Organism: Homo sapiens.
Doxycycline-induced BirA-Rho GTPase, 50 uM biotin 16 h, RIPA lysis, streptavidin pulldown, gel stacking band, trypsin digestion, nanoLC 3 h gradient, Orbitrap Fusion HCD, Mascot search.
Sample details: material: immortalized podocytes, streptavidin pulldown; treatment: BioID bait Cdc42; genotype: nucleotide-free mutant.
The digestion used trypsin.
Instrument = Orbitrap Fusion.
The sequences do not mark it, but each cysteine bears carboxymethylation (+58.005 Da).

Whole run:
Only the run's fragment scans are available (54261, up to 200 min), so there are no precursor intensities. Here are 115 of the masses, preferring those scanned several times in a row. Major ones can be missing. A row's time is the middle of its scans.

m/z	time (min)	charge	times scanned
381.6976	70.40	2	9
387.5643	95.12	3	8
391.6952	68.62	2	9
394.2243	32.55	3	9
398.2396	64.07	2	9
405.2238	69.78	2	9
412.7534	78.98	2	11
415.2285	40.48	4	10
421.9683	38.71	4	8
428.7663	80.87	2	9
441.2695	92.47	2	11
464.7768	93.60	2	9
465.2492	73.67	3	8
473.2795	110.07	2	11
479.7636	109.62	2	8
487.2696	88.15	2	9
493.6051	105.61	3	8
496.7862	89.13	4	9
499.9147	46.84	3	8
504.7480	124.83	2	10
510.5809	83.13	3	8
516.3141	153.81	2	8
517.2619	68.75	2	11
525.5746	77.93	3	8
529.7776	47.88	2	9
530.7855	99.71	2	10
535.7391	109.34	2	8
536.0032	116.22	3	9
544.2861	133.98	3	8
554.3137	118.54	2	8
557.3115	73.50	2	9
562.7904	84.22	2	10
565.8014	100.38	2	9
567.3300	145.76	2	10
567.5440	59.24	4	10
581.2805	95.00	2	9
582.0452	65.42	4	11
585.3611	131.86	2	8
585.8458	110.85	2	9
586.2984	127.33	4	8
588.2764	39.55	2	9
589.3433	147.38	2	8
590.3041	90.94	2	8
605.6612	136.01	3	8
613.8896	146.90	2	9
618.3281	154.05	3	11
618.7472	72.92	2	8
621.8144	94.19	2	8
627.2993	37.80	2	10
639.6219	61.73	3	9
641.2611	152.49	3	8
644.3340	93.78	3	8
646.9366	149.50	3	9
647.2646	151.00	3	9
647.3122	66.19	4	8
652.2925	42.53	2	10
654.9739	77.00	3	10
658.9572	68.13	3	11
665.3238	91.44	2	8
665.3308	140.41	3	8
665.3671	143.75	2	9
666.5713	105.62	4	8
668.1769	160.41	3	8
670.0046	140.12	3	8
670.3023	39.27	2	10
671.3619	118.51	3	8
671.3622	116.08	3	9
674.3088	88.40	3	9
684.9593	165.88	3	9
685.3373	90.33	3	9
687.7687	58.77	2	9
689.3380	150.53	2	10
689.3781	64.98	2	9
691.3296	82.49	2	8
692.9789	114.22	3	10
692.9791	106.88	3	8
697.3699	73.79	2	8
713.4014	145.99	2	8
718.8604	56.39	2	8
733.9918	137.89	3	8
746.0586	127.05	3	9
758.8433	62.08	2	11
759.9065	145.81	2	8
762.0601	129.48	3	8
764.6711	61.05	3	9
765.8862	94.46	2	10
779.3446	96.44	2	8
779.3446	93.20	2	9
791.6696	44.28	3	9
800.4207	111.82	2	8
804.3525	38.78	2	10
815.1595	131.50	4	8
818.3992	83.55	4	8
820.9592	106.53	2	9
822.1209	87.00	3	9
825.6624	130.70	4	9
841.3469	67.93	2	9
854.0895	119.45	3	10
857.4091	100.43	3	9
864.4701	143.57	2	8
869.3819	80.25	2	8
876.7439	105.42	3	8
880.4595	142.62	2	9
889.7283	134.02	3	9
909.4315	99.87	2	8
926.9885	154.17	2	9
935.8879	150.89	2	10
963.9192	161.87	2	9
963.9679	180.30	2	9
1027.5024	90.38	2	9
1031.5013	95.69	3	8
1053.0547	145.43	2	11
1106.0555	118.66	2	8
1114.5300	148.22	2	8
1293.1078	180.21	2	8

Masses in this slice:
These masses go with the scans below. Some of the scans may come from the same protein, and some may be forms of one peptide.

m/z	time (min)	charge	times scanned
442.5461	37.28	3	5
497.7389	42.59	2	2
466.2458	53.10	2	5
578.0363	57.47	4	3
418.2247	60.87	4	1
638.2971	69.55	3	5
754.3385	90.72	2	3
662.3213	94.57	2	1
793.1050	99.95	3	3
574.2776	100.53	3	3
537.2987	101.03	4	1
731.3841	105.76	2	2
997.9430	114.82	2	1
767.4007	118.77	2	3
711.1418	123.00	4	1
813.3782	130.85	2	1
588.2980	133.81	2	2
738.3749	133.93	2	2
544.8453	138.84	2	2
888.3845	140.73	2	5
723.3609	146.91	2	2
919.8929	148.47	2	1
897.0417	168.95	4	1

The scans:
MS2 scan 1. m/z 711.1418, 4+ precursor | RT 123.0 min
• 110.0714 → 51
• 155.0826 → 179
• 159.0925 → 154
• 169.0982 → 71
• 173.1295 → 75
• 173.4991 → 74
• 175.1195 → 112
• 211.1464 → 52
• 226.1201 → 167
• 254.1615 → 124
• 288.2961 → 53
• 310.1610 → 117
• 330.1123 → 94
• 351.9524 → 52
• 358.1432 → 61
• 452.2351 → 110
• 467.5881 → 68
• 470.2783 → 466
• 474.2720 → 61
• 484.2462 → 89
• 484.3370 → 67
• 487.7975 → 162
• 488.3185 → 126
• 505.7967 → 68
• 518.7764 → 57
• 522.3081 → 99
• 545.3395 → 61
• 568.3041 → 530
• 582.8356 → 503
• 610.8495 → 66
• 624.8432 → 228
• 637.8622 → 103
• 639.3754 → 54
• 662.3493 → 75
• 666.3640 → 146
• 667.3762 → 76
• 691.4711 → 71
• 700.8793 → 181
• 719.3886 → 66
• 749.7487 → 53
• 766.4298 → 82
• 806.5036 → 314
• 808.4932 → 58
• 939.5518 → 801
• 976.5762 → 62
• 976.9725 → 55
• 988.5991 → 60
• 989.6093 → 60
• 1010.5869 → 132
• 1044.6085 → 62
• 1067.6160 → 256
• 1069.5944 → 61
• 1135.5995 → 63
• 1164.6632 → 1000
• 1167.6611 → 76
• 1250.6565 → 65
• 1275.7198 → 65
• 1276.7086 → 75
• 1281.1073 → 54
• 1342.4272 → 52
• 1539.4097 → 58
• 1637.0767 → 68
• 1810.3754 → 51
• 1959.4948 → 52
Peak assignments: 155.0826 is internal PG; 169.0982 is internal PA; 175.1195 is y1; 211.1464 is internal PL; 226.1201 is internal QP; 254.1615 is b2; 330.1123 is internal PAC; 452.2351 is internal PK(bio); 470.2783 is y6^2+; 487.7975 is b9^2+; 488.3185 is y4; 505.7967 is y7^2+; 568.3041 is b10^2+; 582.8356 is y9^2+; 624.8432 is b11^2+; 637.8622 is y10-18^2+; 666.3640 is b12-18^2+; 691.4711 is b6; 766.4298 is b14-18^2+; 806.5036 is b7; 939.5518 is y6; 1010.5869 is y7; 1067.6160 is y8; 1135.5995 is b10; 1164.6632 is y9
Peptide: RPKPLVDPACITSIQPGAPK(bio)TIVR, 90%
Source protein: Serine/threonine-protein kinase PAK 4 (PAK4, O96013)

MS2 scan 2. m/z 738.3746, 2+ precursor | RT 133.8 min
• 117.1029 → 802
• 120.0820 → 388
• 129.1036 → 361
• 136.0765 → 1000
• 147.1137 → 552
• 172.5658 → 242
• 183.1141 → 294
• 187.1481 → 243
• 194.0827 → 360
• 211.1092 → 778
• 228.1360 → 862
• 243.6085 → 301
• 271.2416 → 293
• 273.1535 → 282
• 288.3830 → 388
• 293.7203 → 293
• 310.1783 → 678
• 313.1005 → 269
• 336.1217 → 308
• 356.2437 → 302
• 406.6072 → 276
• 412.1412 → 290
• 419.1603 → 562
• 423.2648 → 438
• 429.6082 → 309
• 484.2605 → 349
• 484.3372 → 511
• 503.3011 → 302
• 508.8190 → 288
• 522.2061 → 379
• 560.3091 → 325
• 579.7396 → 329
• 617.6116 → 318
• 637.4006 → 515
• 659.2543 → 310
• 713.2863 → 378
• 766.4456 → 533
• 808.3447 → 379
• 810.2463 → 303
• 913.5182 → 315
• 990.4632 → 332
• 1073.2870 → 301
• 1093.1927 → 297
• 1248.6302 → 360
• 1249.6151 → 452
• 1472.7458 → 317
Peak assignments: 120.0820 is imm F; 129.1036 is y1-18; 136.0765 is imm Y; 147.1137 is y1; 211.1092 is b2-17; 228.1360 is b2; 310.1783 is y2; 336.1217 is internal GDY; 423.2648 is y3; 637.4006 is y5; 766.4456 is y6; 913.5182 is y7; 1248.6302 is y10
Peptide: VQGDYFETLLYK, 99%
Source protein: Protein FAM91A1 (FAM91A1, Q658Y4)

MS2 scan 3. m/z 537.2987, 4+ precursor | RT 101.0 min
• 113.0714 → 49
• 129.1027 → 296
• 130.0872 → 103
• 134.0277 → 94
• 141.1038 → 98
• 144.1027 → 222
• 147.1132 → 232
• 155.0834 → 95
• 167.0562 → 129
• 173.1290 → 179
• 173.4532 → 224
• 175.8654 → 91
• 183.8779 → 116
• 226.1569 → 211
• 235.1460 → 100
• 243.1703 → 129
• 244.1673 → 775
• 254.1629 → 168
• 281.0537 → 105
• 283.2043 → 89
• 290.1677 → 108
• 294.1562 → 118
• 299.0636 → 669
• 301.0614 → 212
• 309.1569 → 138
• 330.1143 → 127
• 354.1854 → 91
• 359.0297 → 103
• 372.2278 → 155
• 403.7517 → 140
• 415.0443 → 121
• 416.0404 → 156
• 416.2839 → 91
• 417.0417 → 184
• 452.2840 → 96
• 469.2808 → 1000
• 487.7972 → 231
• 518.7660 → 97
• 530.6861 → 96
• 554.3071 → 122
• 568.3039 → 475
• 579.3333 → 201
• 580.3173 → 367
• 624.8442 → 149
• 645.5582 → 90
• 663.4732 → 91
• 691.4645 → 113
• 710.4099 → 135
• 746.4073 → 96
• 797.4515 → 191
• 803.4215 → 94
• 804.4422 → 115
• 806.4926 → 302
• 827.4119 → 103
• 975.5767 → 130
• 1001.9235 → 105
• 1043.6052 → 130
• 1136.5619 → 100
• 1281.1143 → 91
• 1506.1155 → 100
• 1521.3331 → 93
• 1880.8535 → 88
Relative to scan 1, the neutral mass is about 695.37 Da lighter. The peaks in common include that scan's b2, b6, b7, b9^2+, b10^2+ and b11^2+. Shifted by that mass, divided by the ion's charge: that scan's y9 to 469.2808 (y5 here), y9^2+ to 235.1460 (y5^2+ here).
Peak assignments: 129.1027 is y1-18; 130.0872 is y1-17; 147.1132 is y1; 155.0834 is internal PG; 226.1569 is y2-18; 235.1460 is y5^2+; 244.1673 is y2; 254.1629 is b2; 330.1143 is internal PAC; 372.2278 is y4; 403.7517 is b7^2+; 452.2840 is b8^2+; 469.2808 is y5; 487.7972 is b9^2+; 568.3039 is b10^2+; 580.3173 is y6-17; 624.8442 is b11^2+; 663.4732 is a6; 691.4645 is b6; 797.4515 is y8; 806.4926 is b7
Peptide: RPKPLVDPACITSIQPGAPK, 99%
Source protein: Serine/threonine-protein kinase PAK 4 (PAK4, O96013)

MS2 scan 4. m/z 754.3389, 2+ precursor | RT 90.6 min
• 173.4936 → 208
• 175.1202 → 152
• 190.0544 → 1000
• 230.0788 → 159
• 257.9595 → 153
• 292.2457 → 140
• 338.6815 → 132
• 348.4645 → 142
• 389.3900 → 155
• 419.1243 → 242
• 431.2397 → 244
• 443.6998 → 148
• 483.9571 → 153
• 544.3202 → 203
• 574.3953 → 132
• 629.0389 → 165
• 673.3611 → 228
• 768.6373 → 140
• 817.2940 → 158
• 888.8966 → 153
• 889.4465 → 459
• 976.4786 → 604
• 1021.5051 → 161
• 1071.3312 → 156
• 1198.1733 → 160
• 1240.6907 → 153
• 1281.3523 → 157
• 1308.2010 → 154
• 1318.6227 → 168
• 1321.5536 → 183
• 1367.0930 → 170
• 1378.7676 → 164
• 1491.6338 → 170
Peak assignments: 175.1202 is y1; 190.0544 is b1; 230.0788 is internal DN; 419.1243 is b3; 431.2397 is y3; 544.3202 is y4; 673.3611 is y5; 817.2940 is b7-18; 889.4465 is y7; 976.4786 is y8; 1318.6227 is y11
Peptide: (ac)-M(ox)DNLSSEEIQQR, 99%
Source protein: Synaptosomal-associated protein 23 (SNAP23, O00161)

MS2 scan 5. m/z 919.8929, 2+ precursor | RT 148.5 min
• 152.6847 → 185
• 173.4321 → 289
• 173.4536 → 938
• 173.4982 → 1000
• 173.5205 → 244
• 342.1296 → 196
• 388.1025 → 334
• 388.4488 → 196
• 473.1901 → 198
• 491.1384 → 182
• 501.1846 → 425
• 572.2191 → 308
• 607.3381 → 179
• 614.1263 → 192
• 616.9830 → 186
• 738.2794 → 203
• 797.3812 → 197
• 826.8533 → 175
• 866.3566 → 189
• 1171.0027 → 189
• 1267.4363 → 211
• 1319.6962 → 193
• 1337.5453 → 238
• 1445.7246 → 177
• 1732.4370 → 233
Peak assignments: 388.1025 is b3; 473.1901 is a4; 501.1846 is b4; 572.2191 is b5
Peptide: (ac)-DDDIAALVVDNGSGM(ox)CK, 60%
Source protein: Actin, cytoplasmic 1 (ACTB, P60709), if the peptide is right

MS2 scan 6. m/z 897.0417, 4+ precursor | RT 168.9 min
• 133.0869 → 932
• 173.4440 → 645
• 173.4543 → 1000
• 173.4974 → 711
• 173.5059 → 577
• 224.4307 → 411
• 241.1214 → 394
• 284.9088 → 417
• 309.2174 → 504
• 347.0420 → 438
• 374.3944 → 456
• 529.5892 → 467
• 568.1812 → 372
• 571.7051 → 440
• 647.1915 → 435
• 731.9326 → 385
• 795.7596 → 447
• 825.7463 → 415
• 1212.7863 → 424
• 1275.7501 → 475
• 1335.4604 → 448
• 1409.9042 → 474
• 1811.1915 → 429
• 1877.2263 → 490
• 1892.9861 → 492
Peak assignments: -
Peptide: unknown

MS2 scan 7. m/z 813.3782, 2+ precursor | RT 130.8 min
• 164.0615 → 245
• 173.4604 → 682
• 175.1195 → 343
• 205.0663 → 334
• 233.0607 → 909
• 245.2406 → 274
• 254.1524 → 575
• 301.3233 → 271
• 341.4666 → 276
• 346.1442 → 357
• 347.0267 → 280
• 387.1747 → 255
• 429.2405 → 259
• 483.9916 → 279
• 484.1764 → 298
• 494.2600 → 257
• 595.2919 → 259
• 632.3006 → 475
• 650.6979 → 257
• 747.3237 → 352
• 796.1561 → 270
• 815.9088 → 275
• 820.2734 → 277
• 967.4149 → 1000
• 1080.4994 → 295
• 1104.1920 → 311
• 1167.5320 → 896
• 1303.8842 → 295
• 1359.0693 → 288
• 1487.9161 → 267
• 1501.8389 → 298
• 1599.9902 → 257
Peak assignments: 175.1195 is y1; 205.0663 is a2; 233.0607 is b2; 346.1442 is b3; 632.3006 is y5; 747.3237 is y6; 967.4149 is y8; 1080.4994 is y9; 1167.5320 is y10
Peptide: ACLISLGYDVENDR, 99%
Source protein: Alpha-actinin-4 (ACTN4, O43707)

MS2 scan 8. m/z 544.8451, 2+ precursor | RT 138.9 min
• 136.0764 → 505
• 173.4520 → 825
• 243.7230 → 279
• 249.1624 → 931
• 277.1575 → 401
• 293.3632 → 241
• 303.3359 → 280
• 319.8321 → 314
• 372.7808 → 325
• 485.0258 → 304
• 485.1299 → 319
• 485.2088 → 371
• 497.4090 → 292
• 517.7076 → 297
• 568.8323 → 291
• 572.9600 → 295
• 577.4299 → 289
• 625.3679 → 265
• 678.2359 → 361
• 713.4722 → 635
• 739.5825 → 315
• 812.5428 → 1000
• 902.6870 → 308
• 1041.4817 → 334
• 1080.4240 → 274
Peak assignments: 136.0764 is imm Y; 249.1624 is a2; 277.1575 is b2; 713.4722 is y6; 812.5428 is y7
Peptide: IYVLQLLAR, 90%
Source protein: Gap junction gamma-1 protein (GJC1, P36383)

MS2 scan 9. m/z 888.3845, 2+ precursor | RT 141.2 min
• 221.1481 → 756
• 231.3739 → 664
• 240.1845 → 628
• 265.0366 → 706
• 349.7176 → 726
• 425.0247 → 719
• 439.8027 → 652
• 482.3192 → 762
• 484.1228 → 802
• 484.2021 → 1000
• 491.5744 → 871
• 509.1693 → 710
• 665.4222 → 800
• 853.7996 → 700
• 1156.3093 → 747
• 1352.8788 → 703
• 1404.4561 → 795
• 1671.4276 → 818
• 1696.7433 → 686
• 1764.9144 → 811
Peak assignments: -
Peptide: not identified

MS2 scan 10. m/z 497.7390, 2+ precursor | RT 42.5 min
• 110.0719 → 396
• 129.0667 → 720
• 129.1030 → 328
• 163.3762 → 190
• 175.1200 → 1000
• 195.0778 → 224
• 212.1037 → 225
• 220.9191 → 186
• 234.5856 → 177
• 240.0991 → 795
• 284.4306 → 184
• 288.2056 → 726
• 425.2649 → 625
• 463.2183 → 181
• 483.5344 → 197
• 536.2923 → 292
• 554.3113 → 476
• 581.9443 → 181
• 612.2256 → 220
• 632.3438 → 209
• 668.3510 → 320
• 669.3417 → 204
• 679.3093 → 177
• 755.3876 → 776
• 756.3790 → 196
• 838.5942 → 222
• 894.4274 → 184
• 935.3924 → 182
Peak assignments: 110.0719 is imm H; 175.1200 is y1; 212.1037 is a2; 240.0991 is b2; 288.2056 is y2; 425.2649 is y3; 536.2923 is y4-18; 554.3113 is y4; 668.3510 is y5; 755.3876 is y6
Peptide: (pyro)-QQSNEHLR, 99%
Source protein: Alpha-actinin-4 (ACTN4, O43707)

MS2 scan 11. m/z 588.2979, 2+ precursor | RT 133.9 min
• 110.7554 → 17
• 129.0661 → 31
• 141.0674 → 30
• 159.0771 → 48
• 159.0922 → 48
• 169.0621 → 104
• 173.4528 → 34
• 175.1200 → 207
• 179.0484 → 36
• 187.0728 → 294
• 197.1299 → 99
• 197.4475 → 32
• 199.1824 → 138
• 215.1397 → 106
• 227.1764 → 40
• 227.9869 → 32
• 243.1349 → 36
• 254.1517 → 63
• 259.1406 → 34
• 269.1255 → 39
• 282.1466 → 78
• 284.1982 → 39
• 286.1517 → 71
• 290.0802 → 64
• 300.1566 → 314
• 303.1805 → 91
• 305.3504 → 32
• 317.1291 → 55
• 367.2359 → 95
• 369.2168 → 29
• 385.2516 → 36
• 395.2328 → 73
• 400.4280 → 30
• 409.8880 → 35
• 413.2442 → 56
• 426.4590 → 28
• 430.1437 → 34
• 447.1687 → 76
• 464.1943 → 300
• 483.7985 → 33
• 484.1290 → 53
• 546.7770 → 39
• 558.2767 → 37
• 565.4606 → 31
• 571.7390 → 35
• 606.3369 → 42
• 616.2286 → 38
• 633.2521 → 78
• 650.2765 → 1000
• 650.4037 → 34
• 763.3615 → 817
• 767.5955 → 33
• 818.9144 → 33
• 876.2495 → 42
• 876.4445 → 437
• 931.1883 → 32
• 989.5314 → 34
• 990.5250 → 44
Peak assignments: 159.0771 is a2; 159.0922 is imm W; 169.0621 is b2-18; 175.1200 is y1; 187.0728 is b2; 199.1824 is internal LL-28; 227.1764 is internal LL; 282.1466 is b3-18; 284.1982 is internal GLL; 286.1517 is y2-17; 290.0802 is internal CQ; 300.1566 is b3; 303.1805 is y2; 317.1291 is y4-17^2+; 395.2328 is b4-18; 413.2442 is b4; 447.1687 is y3-17; 464.1943 is y3; 633.2521 is y4-17; 650.2765 is y4; 763.3615 is y5; 876.4445 is y6; 989.5314 is y7
Peptide: EGLLLWCQR, 99%
Source protein: Alpha-actinin-4 (ACTN4, O43707) (or a close relative)

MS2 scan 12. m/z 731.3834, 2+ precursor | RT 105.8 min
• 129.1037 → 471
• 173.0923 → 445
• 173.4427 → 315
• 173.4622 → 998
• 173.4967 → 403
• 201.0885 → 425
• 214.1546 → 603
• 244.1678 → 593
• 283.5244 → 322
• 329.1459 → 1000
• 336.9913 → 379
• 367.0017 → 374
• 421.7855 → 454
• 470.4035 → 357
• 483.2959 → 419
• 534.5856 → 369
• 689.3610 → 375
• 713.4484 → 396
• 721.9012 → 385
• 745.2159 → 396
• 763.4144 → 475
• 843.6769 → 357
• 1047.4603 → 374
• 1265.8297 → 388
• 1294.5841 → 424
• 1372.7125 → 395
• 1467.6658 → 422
Peak assignments: -
Peptide: no peptide assigned

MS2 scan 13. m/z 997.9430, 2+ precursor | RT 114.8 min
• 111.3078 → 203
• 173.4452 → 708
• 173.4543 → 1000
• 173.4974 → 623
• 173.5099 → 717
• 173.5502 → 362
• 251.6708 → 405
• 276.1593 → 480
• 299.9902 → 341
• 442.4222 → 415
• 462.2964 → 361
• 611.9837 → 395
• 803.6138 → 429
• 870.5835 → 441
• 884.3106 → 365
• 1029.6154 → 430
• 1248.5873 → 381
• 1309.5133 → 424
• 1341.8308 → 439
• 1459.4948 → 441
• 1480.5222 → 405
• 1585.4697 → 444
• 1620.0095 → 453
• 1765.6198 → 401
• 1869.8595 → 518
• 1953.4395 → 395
Peak assignments: -
Peptide: unassigned

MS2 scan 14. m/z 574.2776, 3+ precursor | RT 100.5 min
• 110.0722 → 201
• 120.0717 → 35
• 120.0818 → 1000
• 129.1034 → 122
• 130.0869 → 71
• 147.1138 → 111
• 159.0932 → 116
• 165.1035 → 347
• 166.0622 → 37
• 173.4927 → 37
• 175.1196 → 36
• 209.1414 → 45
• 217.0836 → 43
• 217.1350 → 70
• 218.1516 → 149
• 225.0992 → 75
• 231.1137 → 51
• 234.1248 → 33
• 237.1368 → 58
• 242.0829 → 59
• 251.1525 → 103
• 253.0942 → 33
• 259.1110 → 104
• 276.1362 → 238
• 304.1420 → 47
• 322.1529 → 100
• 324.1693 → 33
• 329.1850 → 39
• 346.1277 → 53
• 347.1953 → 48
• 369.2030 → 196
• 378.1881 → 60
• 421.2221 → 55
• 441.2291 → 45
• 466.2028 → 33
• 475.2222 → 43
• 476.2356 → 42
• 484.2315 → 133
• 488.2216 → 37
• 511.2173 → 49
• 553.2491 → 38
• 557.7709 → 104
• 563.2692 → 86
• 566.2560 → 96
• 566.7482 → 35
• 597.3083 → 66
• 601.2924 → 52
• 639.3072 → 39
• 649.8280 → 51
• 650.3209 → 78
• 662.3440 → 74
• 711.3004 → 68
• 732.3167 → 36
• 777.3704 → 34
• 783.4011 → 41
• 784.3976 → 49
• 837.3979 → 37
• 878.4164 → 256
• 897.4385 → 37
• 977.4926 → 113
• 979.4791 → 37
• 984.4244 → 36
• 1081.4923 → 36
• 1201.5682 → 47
Peak assignments: 110.0722 is imm H; 120.0818 is imm F; 129.1034 is y1-18; 130.0869 is y1-17; 147.1138 is y1; 209.1414 is internal HV-28; 217.0836 is internal TD; 218.1516 is y2; 225.0992 is internal SH; 237.1368 is internal HV; 259.1110 is b2-17; 276.1362 is b2; 304.1420 is internal PSH-18; 322.1529 is internal PSH; 324.1693 is internal SHV; 329.1850 is y3-18; 346.1277 is internal SEE; 347.1953 is y3; 421.2221 is internal PSHV; 476.2356 is y4; 557.7709 is y10^2+; 563.2692 is y5; 601.2924 is y11^2+; 649.8280 is y12^2+; 662.3440 is y6; 777.3704 is y7; 878.4164 is y8; 977.4926 is y9; 1201.5682 is y11
Peptide: FQFPSHVTDVSEEAK, 99%
Source protein: Serine/threonine-protein kinase MRCK beta (CDC42BPB, Q9Y5S2)

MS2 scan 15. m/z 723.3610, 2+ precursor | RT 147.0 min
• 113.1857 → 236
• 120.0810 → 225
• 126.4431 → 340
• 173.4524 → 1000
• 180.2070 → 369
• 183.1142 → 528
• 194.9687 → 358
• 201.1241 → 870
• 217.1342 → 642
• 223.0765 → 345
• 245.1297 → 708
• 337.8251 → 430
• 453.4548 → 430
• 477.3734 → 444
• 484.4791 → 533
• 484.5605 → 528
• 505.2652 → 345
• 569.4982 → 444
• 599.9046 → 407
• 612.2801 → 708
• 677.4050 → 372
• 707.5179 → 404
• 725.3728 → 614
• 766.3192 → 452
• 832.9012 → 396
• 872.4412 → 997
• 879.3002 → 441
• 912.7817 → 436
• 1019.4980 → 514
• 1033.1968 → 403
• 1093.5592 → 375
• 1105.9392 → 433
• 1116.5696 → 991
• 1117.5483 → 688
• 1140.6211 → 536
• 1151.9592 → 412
Peak assignments: 120.0810 is imm F; 201.1241 is a2; 612.2801 is y4; 725.3728 is y5; 872.4412 is y6; 1019.4980 is y7; 1116.5696 is y8
Peptide: EVTPFFIIYCR, 99%
Source protein: Desmoglein-1 (DSG1, Q02413), a common contaminant

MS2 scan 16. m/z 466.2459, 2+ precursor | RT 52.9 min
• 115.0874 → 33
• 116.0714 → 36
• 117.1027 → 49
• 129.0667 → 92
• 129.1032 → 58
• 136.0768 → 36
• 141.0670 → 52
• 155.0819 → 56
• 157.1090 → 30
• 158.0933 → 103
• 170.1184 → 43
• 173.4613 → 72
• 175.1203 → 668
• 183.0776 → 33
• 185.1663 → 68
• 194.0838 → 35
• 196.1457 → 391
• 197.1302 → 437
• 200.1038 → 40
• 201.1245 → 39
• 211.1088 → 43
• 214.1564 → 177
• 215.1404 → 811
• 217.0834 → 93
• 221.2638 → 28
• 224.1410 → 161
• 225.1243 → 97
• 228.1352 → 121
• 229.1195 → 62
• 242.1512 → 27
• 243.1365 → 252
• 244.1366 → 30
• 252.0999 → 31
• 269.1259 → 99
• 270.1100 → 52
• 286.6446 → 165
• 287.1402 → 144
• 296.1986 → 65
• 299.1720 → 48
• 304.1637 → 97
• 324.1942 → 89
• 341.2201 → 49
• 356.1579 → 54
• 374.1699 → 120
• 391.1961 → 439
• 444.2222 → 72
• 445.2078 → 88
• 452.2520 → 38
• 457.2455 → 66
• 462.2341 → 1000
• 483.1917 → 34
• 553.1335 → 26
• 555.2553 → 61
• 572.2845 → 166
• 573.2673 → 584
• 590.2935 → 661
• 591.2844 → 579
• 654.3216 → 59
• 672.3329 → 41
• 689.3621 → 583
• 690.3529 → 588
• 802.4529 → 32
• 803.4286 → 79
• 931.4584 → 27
Peak assignments: 157.1090 is y1-18; 158.0933 is y1-17; 175.1203 is y1; 200.1038 is internal QA; 215.1404 is a2; 217.0834 is internal SE; 225.1243 is b2-18; 228.1352 is internal VQ; 243.1365 is b2; 286.6446 is y5-18^2+; 287.1402 is y2-17; 299.1720 is internal VQA; 304.1637 is y2; 324.1942 is b3-18; 341.2201 is internal LVQ; 374.1699 is y3-17; 391.1961 is y3; 444.2222 is y4-18; 445.2078 is y4-17; 452.2520 is b4-18; 457.2455 is precursor-18^2+; 462.2341 is y4; 572.2845 is y5-18; 573.2673 is y5-17; 590.2935 is y5; 672.3329 is y6-17; 689.3621 is y6; 802.4529 is y7
Peptide: ELVQASER, 50% / QLVEASER, 35%
Source protein: Serine/threonine-protein kinase MRCK alpha (CDC42BPA, Q5VT25), if the peptide is right

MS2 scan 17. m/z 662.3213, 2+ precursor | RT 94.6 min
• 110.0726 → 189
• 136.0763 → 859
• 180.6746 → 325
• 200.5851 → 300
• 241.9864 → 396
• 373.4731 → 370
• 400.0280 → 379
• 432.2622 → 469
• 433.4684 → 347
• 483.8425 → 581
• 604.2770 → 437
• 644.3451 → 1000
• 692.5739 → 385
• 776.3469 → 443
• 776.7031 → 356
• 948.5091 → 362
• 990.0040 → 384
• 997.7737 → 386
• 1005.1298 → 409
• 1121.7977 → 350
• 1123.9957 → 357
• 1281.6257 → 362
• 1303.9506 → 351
Peak assignments: -
Peptide: no confident match

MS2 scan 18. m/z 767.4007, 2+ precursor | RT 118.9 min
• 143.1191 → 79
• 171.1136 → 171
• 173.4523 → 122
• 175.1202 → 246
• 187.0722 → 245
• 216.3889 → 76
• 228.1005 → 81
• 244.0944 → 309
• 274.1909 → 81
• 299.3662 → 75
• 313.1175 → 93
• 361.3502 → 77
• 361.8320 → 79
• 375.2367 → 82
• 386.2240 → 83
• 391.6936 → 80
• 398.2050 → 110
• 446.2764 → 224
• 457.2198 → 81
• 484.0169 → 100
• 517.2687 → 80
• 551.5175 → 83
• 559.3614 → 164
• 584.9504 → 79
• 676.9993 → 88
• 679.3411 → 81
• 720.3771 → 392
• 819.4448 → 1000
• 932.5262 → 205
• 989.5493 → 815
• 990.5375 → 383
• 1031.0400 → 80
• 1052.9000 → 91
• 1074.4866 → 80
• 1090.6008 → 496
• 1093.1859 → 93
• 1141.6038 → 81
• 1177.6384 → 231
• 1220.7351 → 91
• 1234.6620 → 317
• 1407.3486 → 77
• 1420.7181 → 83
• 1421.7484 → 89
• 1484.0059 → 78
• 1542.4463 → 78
Peak assignments: 143.1191 is a2; 171.1136 is b2; 175.1202 is y1; 187.0722 is internal GE; 244.0944 is internal GEG; 274.1909 is y2; 375.2367 is y3; 446.2764 is y4; 559.3614 is y5; 720.3771 is y6; 819.4448 is y7; 932.5262 is y8; 989.5493 is y9; 1090.6008 is y10; 1177.6384 is y11; 1234.6620 is y12; 1420.7181 is y14
Peptide: IGEGSTGIVCIATVR, 99%
Source protein: Serine/threonine-protein kinase PAK 4 (PAK4, O96013)

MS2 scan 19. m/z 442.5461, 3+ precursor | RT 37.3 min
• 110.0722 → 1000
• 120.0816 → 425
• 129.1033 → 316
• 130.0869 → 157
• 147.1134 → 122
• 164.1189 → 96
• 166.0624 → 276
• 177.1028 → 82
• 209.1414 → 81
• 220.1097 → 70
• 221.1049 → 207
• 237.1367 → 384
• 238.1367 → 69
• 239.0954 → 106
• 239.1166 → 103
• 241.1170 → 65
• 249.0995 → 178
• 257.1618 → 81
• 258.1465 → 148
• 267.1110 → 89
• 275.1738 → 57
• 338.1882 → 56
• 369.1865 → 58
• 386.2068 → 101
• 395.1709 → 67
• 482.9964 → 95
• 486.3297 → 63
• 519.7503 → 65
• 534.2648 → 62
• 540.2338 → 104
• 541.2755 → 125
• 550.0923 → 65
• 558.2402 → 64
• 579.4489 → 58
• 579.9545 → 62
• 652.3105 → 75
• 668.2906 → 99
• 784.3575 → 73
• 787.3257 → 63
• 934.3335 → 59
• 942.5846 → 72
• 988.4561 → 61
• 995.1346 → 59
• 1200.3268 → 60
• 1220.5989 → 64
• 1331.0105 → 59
Peak assignments: 110.0722 is imm H; 120.0816 is imm F; 129.1033 is y1-18; 130.0869 is y1-17; 147.1134 is y1; 209.1414 is a2; 221.1049 is internal HT-18; 237.1367 is b2; 239.1166 is internal HT; 249.0995 is internal HE-18; 257.1618 is y2-18; 258.1465 is y2-17; 267.1110 is internal HE; 275.1738 is y2; 338.1882 is b3; 386.2068 is y3-18; 395.1709 is internal QHE; 541.2755 is y4; 652.3105 is y5-17; 784.3575 is y6; 988.4561 is y8
Peptide: VHTGFDQHEQK, 99%
Source protein: Serine/threonine-protein kinase PAK 4 (PAK4, O96013)

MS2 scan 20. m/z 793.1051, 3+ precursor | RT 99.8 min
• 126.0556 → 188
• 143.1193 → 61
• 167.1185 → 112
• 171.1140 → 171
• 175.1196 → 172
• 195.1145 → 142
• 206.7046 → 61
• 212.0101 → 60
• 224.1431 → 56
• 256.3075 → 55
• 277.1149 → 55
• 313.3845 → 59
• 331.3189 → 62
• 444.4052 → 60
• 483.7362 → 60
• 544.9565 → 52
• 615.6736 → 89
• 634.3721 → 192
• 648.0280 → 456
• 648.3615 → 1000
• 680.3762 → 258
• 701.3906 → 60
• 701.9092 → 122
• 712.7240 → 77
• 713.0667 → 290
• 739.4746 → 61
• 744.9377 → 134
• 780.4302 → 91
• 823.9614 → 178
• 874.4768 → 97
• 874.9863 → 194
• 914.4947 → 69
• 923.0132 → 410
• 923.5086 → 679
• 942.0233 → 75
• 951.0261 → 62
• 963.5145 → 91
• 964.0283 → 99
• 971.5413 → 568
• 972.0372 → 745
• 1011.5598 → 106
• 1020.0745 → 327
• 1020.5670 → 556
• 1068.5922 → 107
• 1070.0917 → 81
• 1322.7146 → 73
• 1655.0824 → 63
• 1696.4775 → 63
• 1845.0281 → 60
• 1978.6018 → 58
Peak assignments: 143.1193 is a2; 171.1140 is b2; 175.1196 is y1; 224.1431 is b3-18; 634.3721 is y6; 701.3906 is y13^2+; 744.9377 is y14^2+; 780.4302 is y15^2+; 823.9614 is y16^2+; 874.4768 is y17^2+; 874.9863 is y17^2+ isotope; 914.4947 is y18-17^2+; 923.0132 is y18^2+; 923.5086 is y18^2+ isotope; 971.5413 is y19^2+; 972.0372 is y19^2+ isotope; 1011.5598 is y20-17^2+; 1020.0745 is y20^2+; 1068.5922 is y21^2+; 1845.0281 is y18
Peptide: GLAPPPPTSASPSLLSNRPPPPAR, 90%
Source protein: WAS/WASL-interacting protein family member 2 (WIPF2, Q8TF74)

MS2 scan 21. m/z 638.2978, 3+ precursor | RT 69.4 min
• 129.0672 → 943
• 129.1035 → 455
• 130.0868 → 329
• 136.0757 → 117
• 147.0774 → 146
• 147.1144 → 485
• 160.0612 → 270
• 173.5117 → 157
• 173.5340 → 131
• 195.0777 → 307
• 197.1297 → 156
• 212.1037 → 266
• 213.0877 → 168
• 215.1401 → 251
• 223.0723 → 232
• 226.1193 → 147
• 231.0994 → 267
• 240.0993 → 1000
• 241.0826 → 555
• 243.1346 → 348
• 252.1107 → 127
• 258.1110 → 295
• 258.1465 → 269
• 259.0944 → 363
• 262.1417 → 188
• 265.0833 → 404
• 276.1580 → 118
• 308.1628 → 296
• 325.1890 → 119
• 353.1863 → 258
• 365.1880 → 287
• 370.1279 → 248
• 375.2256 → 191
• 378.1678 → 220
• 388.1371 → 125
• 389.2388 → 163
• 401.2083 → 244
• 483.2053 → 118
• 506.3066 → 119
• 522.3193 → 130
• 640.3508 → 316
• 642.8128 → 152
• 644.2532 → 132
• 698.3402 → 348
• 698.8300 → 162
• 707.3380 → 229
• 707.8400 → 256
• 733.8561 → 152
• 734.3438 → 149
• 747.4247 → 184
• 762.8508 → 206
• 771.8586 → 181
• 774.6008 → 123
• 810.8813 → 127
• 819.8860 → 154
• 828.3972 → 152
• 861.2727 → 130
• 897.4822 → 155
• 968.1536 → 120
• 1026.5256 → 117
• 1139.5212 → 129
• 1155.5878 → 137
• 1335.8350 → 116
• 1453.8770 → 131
Peak assignments: 129.1035 is y1-18; 130.0868 is y1-17; 147.1144 is y1; 240.0993 is b2-18; 241.0826 is b2-17; 258.1110 is b2; 262.1417 is y2; 370.1279 is b3-17; 644.2532 is b5; 819.8860 is y16-17^2+; 828.3972 is y16^2+
Peptide: QEEQEPTGEEPAVLGGDK, 55%
Source protein: DNA oxidative demethylase ALKBH2 (ALKBH2, Q6NS38), if the peptide is right

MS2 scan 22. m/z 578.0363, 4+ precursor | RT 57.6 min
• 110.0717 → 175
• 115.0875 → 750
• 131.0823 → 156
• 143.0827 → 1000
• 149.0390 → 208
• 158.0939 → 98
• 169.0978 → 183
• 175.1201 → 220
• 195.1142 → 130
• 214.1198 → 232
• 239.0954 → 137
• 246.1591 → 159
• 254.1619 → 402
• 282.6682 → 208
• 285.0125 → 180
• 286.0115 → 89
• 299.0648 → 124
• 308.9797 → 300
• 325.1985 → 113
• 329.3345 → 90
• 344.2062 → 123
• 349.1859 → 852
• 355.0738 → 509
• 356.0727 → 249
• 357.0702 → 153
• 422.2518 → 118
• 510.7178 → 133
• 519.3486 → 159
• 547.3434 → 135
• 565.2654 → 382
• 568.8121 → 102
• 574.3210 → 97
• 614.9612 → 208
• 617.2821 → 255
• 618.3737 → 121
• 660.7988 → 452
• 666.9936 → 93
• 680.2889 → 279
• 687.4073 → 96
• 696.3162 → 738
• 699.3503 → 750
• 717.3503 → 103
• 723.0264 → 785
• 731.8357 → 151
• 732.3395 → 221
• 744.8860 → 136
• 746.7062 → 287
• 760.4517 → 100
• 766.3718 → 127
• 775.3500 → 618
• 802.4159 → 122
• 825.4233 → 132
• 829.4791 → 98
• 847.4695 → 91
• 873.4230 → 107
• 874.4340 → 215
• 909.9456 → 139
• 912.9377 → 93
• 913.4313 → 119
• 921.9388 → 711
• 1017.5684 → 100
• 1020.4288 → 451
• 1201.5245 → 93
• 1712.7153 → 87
Peak assignments: 115.0875 is a2; 143.0827 is b2; 158.0939 is y1-17; 169.0978 is internal AP; 175.1201 is y1; 195.1142 is internal PP; 214.1198 is b3; 254.1619 is internal PR; 282.6682 is b6^2+; 325.1985 is internal APR; 349.1859 is y3; 422.2518 is internal APRP; 510.7178 is y9^2+; 565.2654 is y5; 614.9612 is y18^3+; 617.2821 is y11^2+; 660.7988 is y12^2+; 666.9936 is y19^3+; 680.2889 is y6; 696.3162 is y13^2+; 699.3503 is y20^3+; 723.0264 is y21^3+; 731.8357 is y14^2+; 732.3395 is y14^2+ isotope; 746.7062 is y22^3+; 760.4517 is b8; 775.3500 is y15^2+; 829.4791 is b9-18; 912.9377 is y18-18^2+; 913.4313 is y18-17^2+; 921.9388 is y18^2+; 1020.4288 is y9
Peptide: AAAPRPPVSAASGRPQDDTDSSR, 99%
Source protein: WAS/WASL-interacting protein family member 2 (WIPF2, Q8TF74)

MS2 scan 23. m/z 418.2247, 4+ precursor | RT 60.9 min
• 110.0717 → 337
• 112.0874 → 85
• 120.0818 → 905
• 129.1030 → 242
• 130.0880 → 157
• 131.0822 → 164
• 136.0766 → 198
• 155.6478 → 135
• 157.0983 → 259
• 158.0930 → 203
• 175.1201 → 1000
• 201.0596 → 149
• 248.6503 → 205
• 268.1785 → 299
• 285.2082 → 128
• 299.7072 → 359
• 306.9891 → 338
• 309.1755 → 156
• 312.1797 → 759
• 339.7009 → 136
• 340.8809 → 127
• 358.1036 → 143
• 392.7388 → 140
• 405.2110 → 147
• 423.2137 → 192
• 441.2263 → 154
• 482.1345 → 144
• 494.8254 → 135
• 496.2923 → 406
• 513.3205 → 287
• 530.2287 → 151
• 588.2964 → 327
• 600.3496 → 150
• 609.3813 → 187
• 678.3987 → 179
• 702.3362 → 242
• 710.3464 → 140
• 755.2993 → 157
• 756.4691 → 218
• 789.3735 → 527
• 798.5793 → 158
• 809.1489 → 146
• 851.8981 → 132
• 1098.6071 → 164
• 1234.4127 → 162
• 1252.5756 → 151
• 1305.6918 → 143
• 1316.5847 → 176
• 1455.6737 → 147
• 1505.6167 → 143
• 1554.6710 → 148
Peak assignments: 110.0717 is imm H; 112.0874 is imm R-17; 120.0818 is imm F; 158.0930 is y1-17; 175.1201 is y1; 248.6503 is b4-17^2+; 268.1785 is b2-17; 285.2082 is b2; 312.1797 is y2; 392.7388 is b7^2+; 423.2137 is y3-18; 441.2263 is y3; 496.2923 is b4-17; 513.3205 is b4; 588.2964 is y4; 609.3813 is b5-17; 702.3362 is y5; 789.3735 is y6
Peptide: KRVEISAPSNFEHR, 99%
Source protein: Serine/threonine-protein kinase PAK 4 (PAK4, O96013)

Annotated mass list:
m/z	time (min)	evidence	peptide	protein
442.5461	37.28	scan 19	VHTGFDQHEQK	PAK4
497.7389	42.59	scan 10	(pyro)-QQSNEHLR	ACTN4
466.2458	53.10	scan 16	ELVQASER (uncertain)	CDC42BPA, if the peptide is right
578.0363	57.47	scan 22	AAAPRPPVSAASGRPQDDTDSSR	WIPF2
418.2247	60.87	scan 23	KRVEISAPSNFEHR	PAK4
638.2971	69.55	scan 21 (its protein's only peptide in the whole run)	QEEQEPTGEEPAVLGGDK (uncertain)	ALKBH2, if the peptide is right (rests on one peptide)
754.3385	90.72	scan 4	(ac)-M(ox)DNLSSEEIQQR	SNAP23
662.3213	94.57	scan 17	unknown	-
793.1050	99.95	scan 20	GLAPPPPTSASPSLLSNRPPPPAR	WIPF2
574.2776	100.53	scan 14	FQFPSHVTDVSEEAK	CDC42BPB
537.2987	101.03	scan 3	RPKPLVDPACITSIQPGAPK	PAK4
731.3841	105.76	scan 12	unknown	-
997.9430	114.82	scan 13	unknown	-
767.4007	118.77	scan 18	IGEGSTGIVCIATVR	PAK4
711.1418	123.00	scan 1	RPKPLVDPACITSIQPGAPK(bio)TIVR	PAK4
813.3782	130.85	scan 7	ACLISLGYDVENDR	ACTN4
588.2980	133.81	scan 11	EGLLLWCQR	ACTN4 (or a close relative)
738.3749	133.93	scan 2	VQGDYFETLLYK	FAM91A1
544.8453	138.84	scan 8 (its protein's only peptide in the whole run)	IYVLQLLAR	GJC1 (rests on one peptide)
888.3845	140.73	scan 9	unknown	-
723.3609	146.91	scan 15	EVTPFFIIYCR	DSG1, a contaminant
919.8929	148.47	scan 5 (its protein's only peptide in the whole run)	(ac)-DDDIAALVVDNGSGM(ox)CK (uncertain)	ACTB, if the peptide is right (rests on one peptide)
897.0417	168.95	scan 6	unknown	-

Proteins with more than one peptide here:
- Scans 1, 3, 18, 19 and 23: 5 peptides of Serine/threonine-protein kinase PAK 4 (PAK4, O96013). These scans cover residues 7-31, 49-72 and 327-341 of its 591 residues.
- Scans 7, 10 and 11: 3 peptides of Alpha-actinin-4 (ACTN4, O43707). These scans cover residues 167-175, 644-651 and 792-805 of its 911 residues. 1 of the peptides could also come from a close relative.
- Scans 20 and 22: 2 peptides of WAS/WASL-interacting protein family member 2 (WIPF2, Q8TF74). These scans cover residues 120-142 and 293-316 of its 440 residues.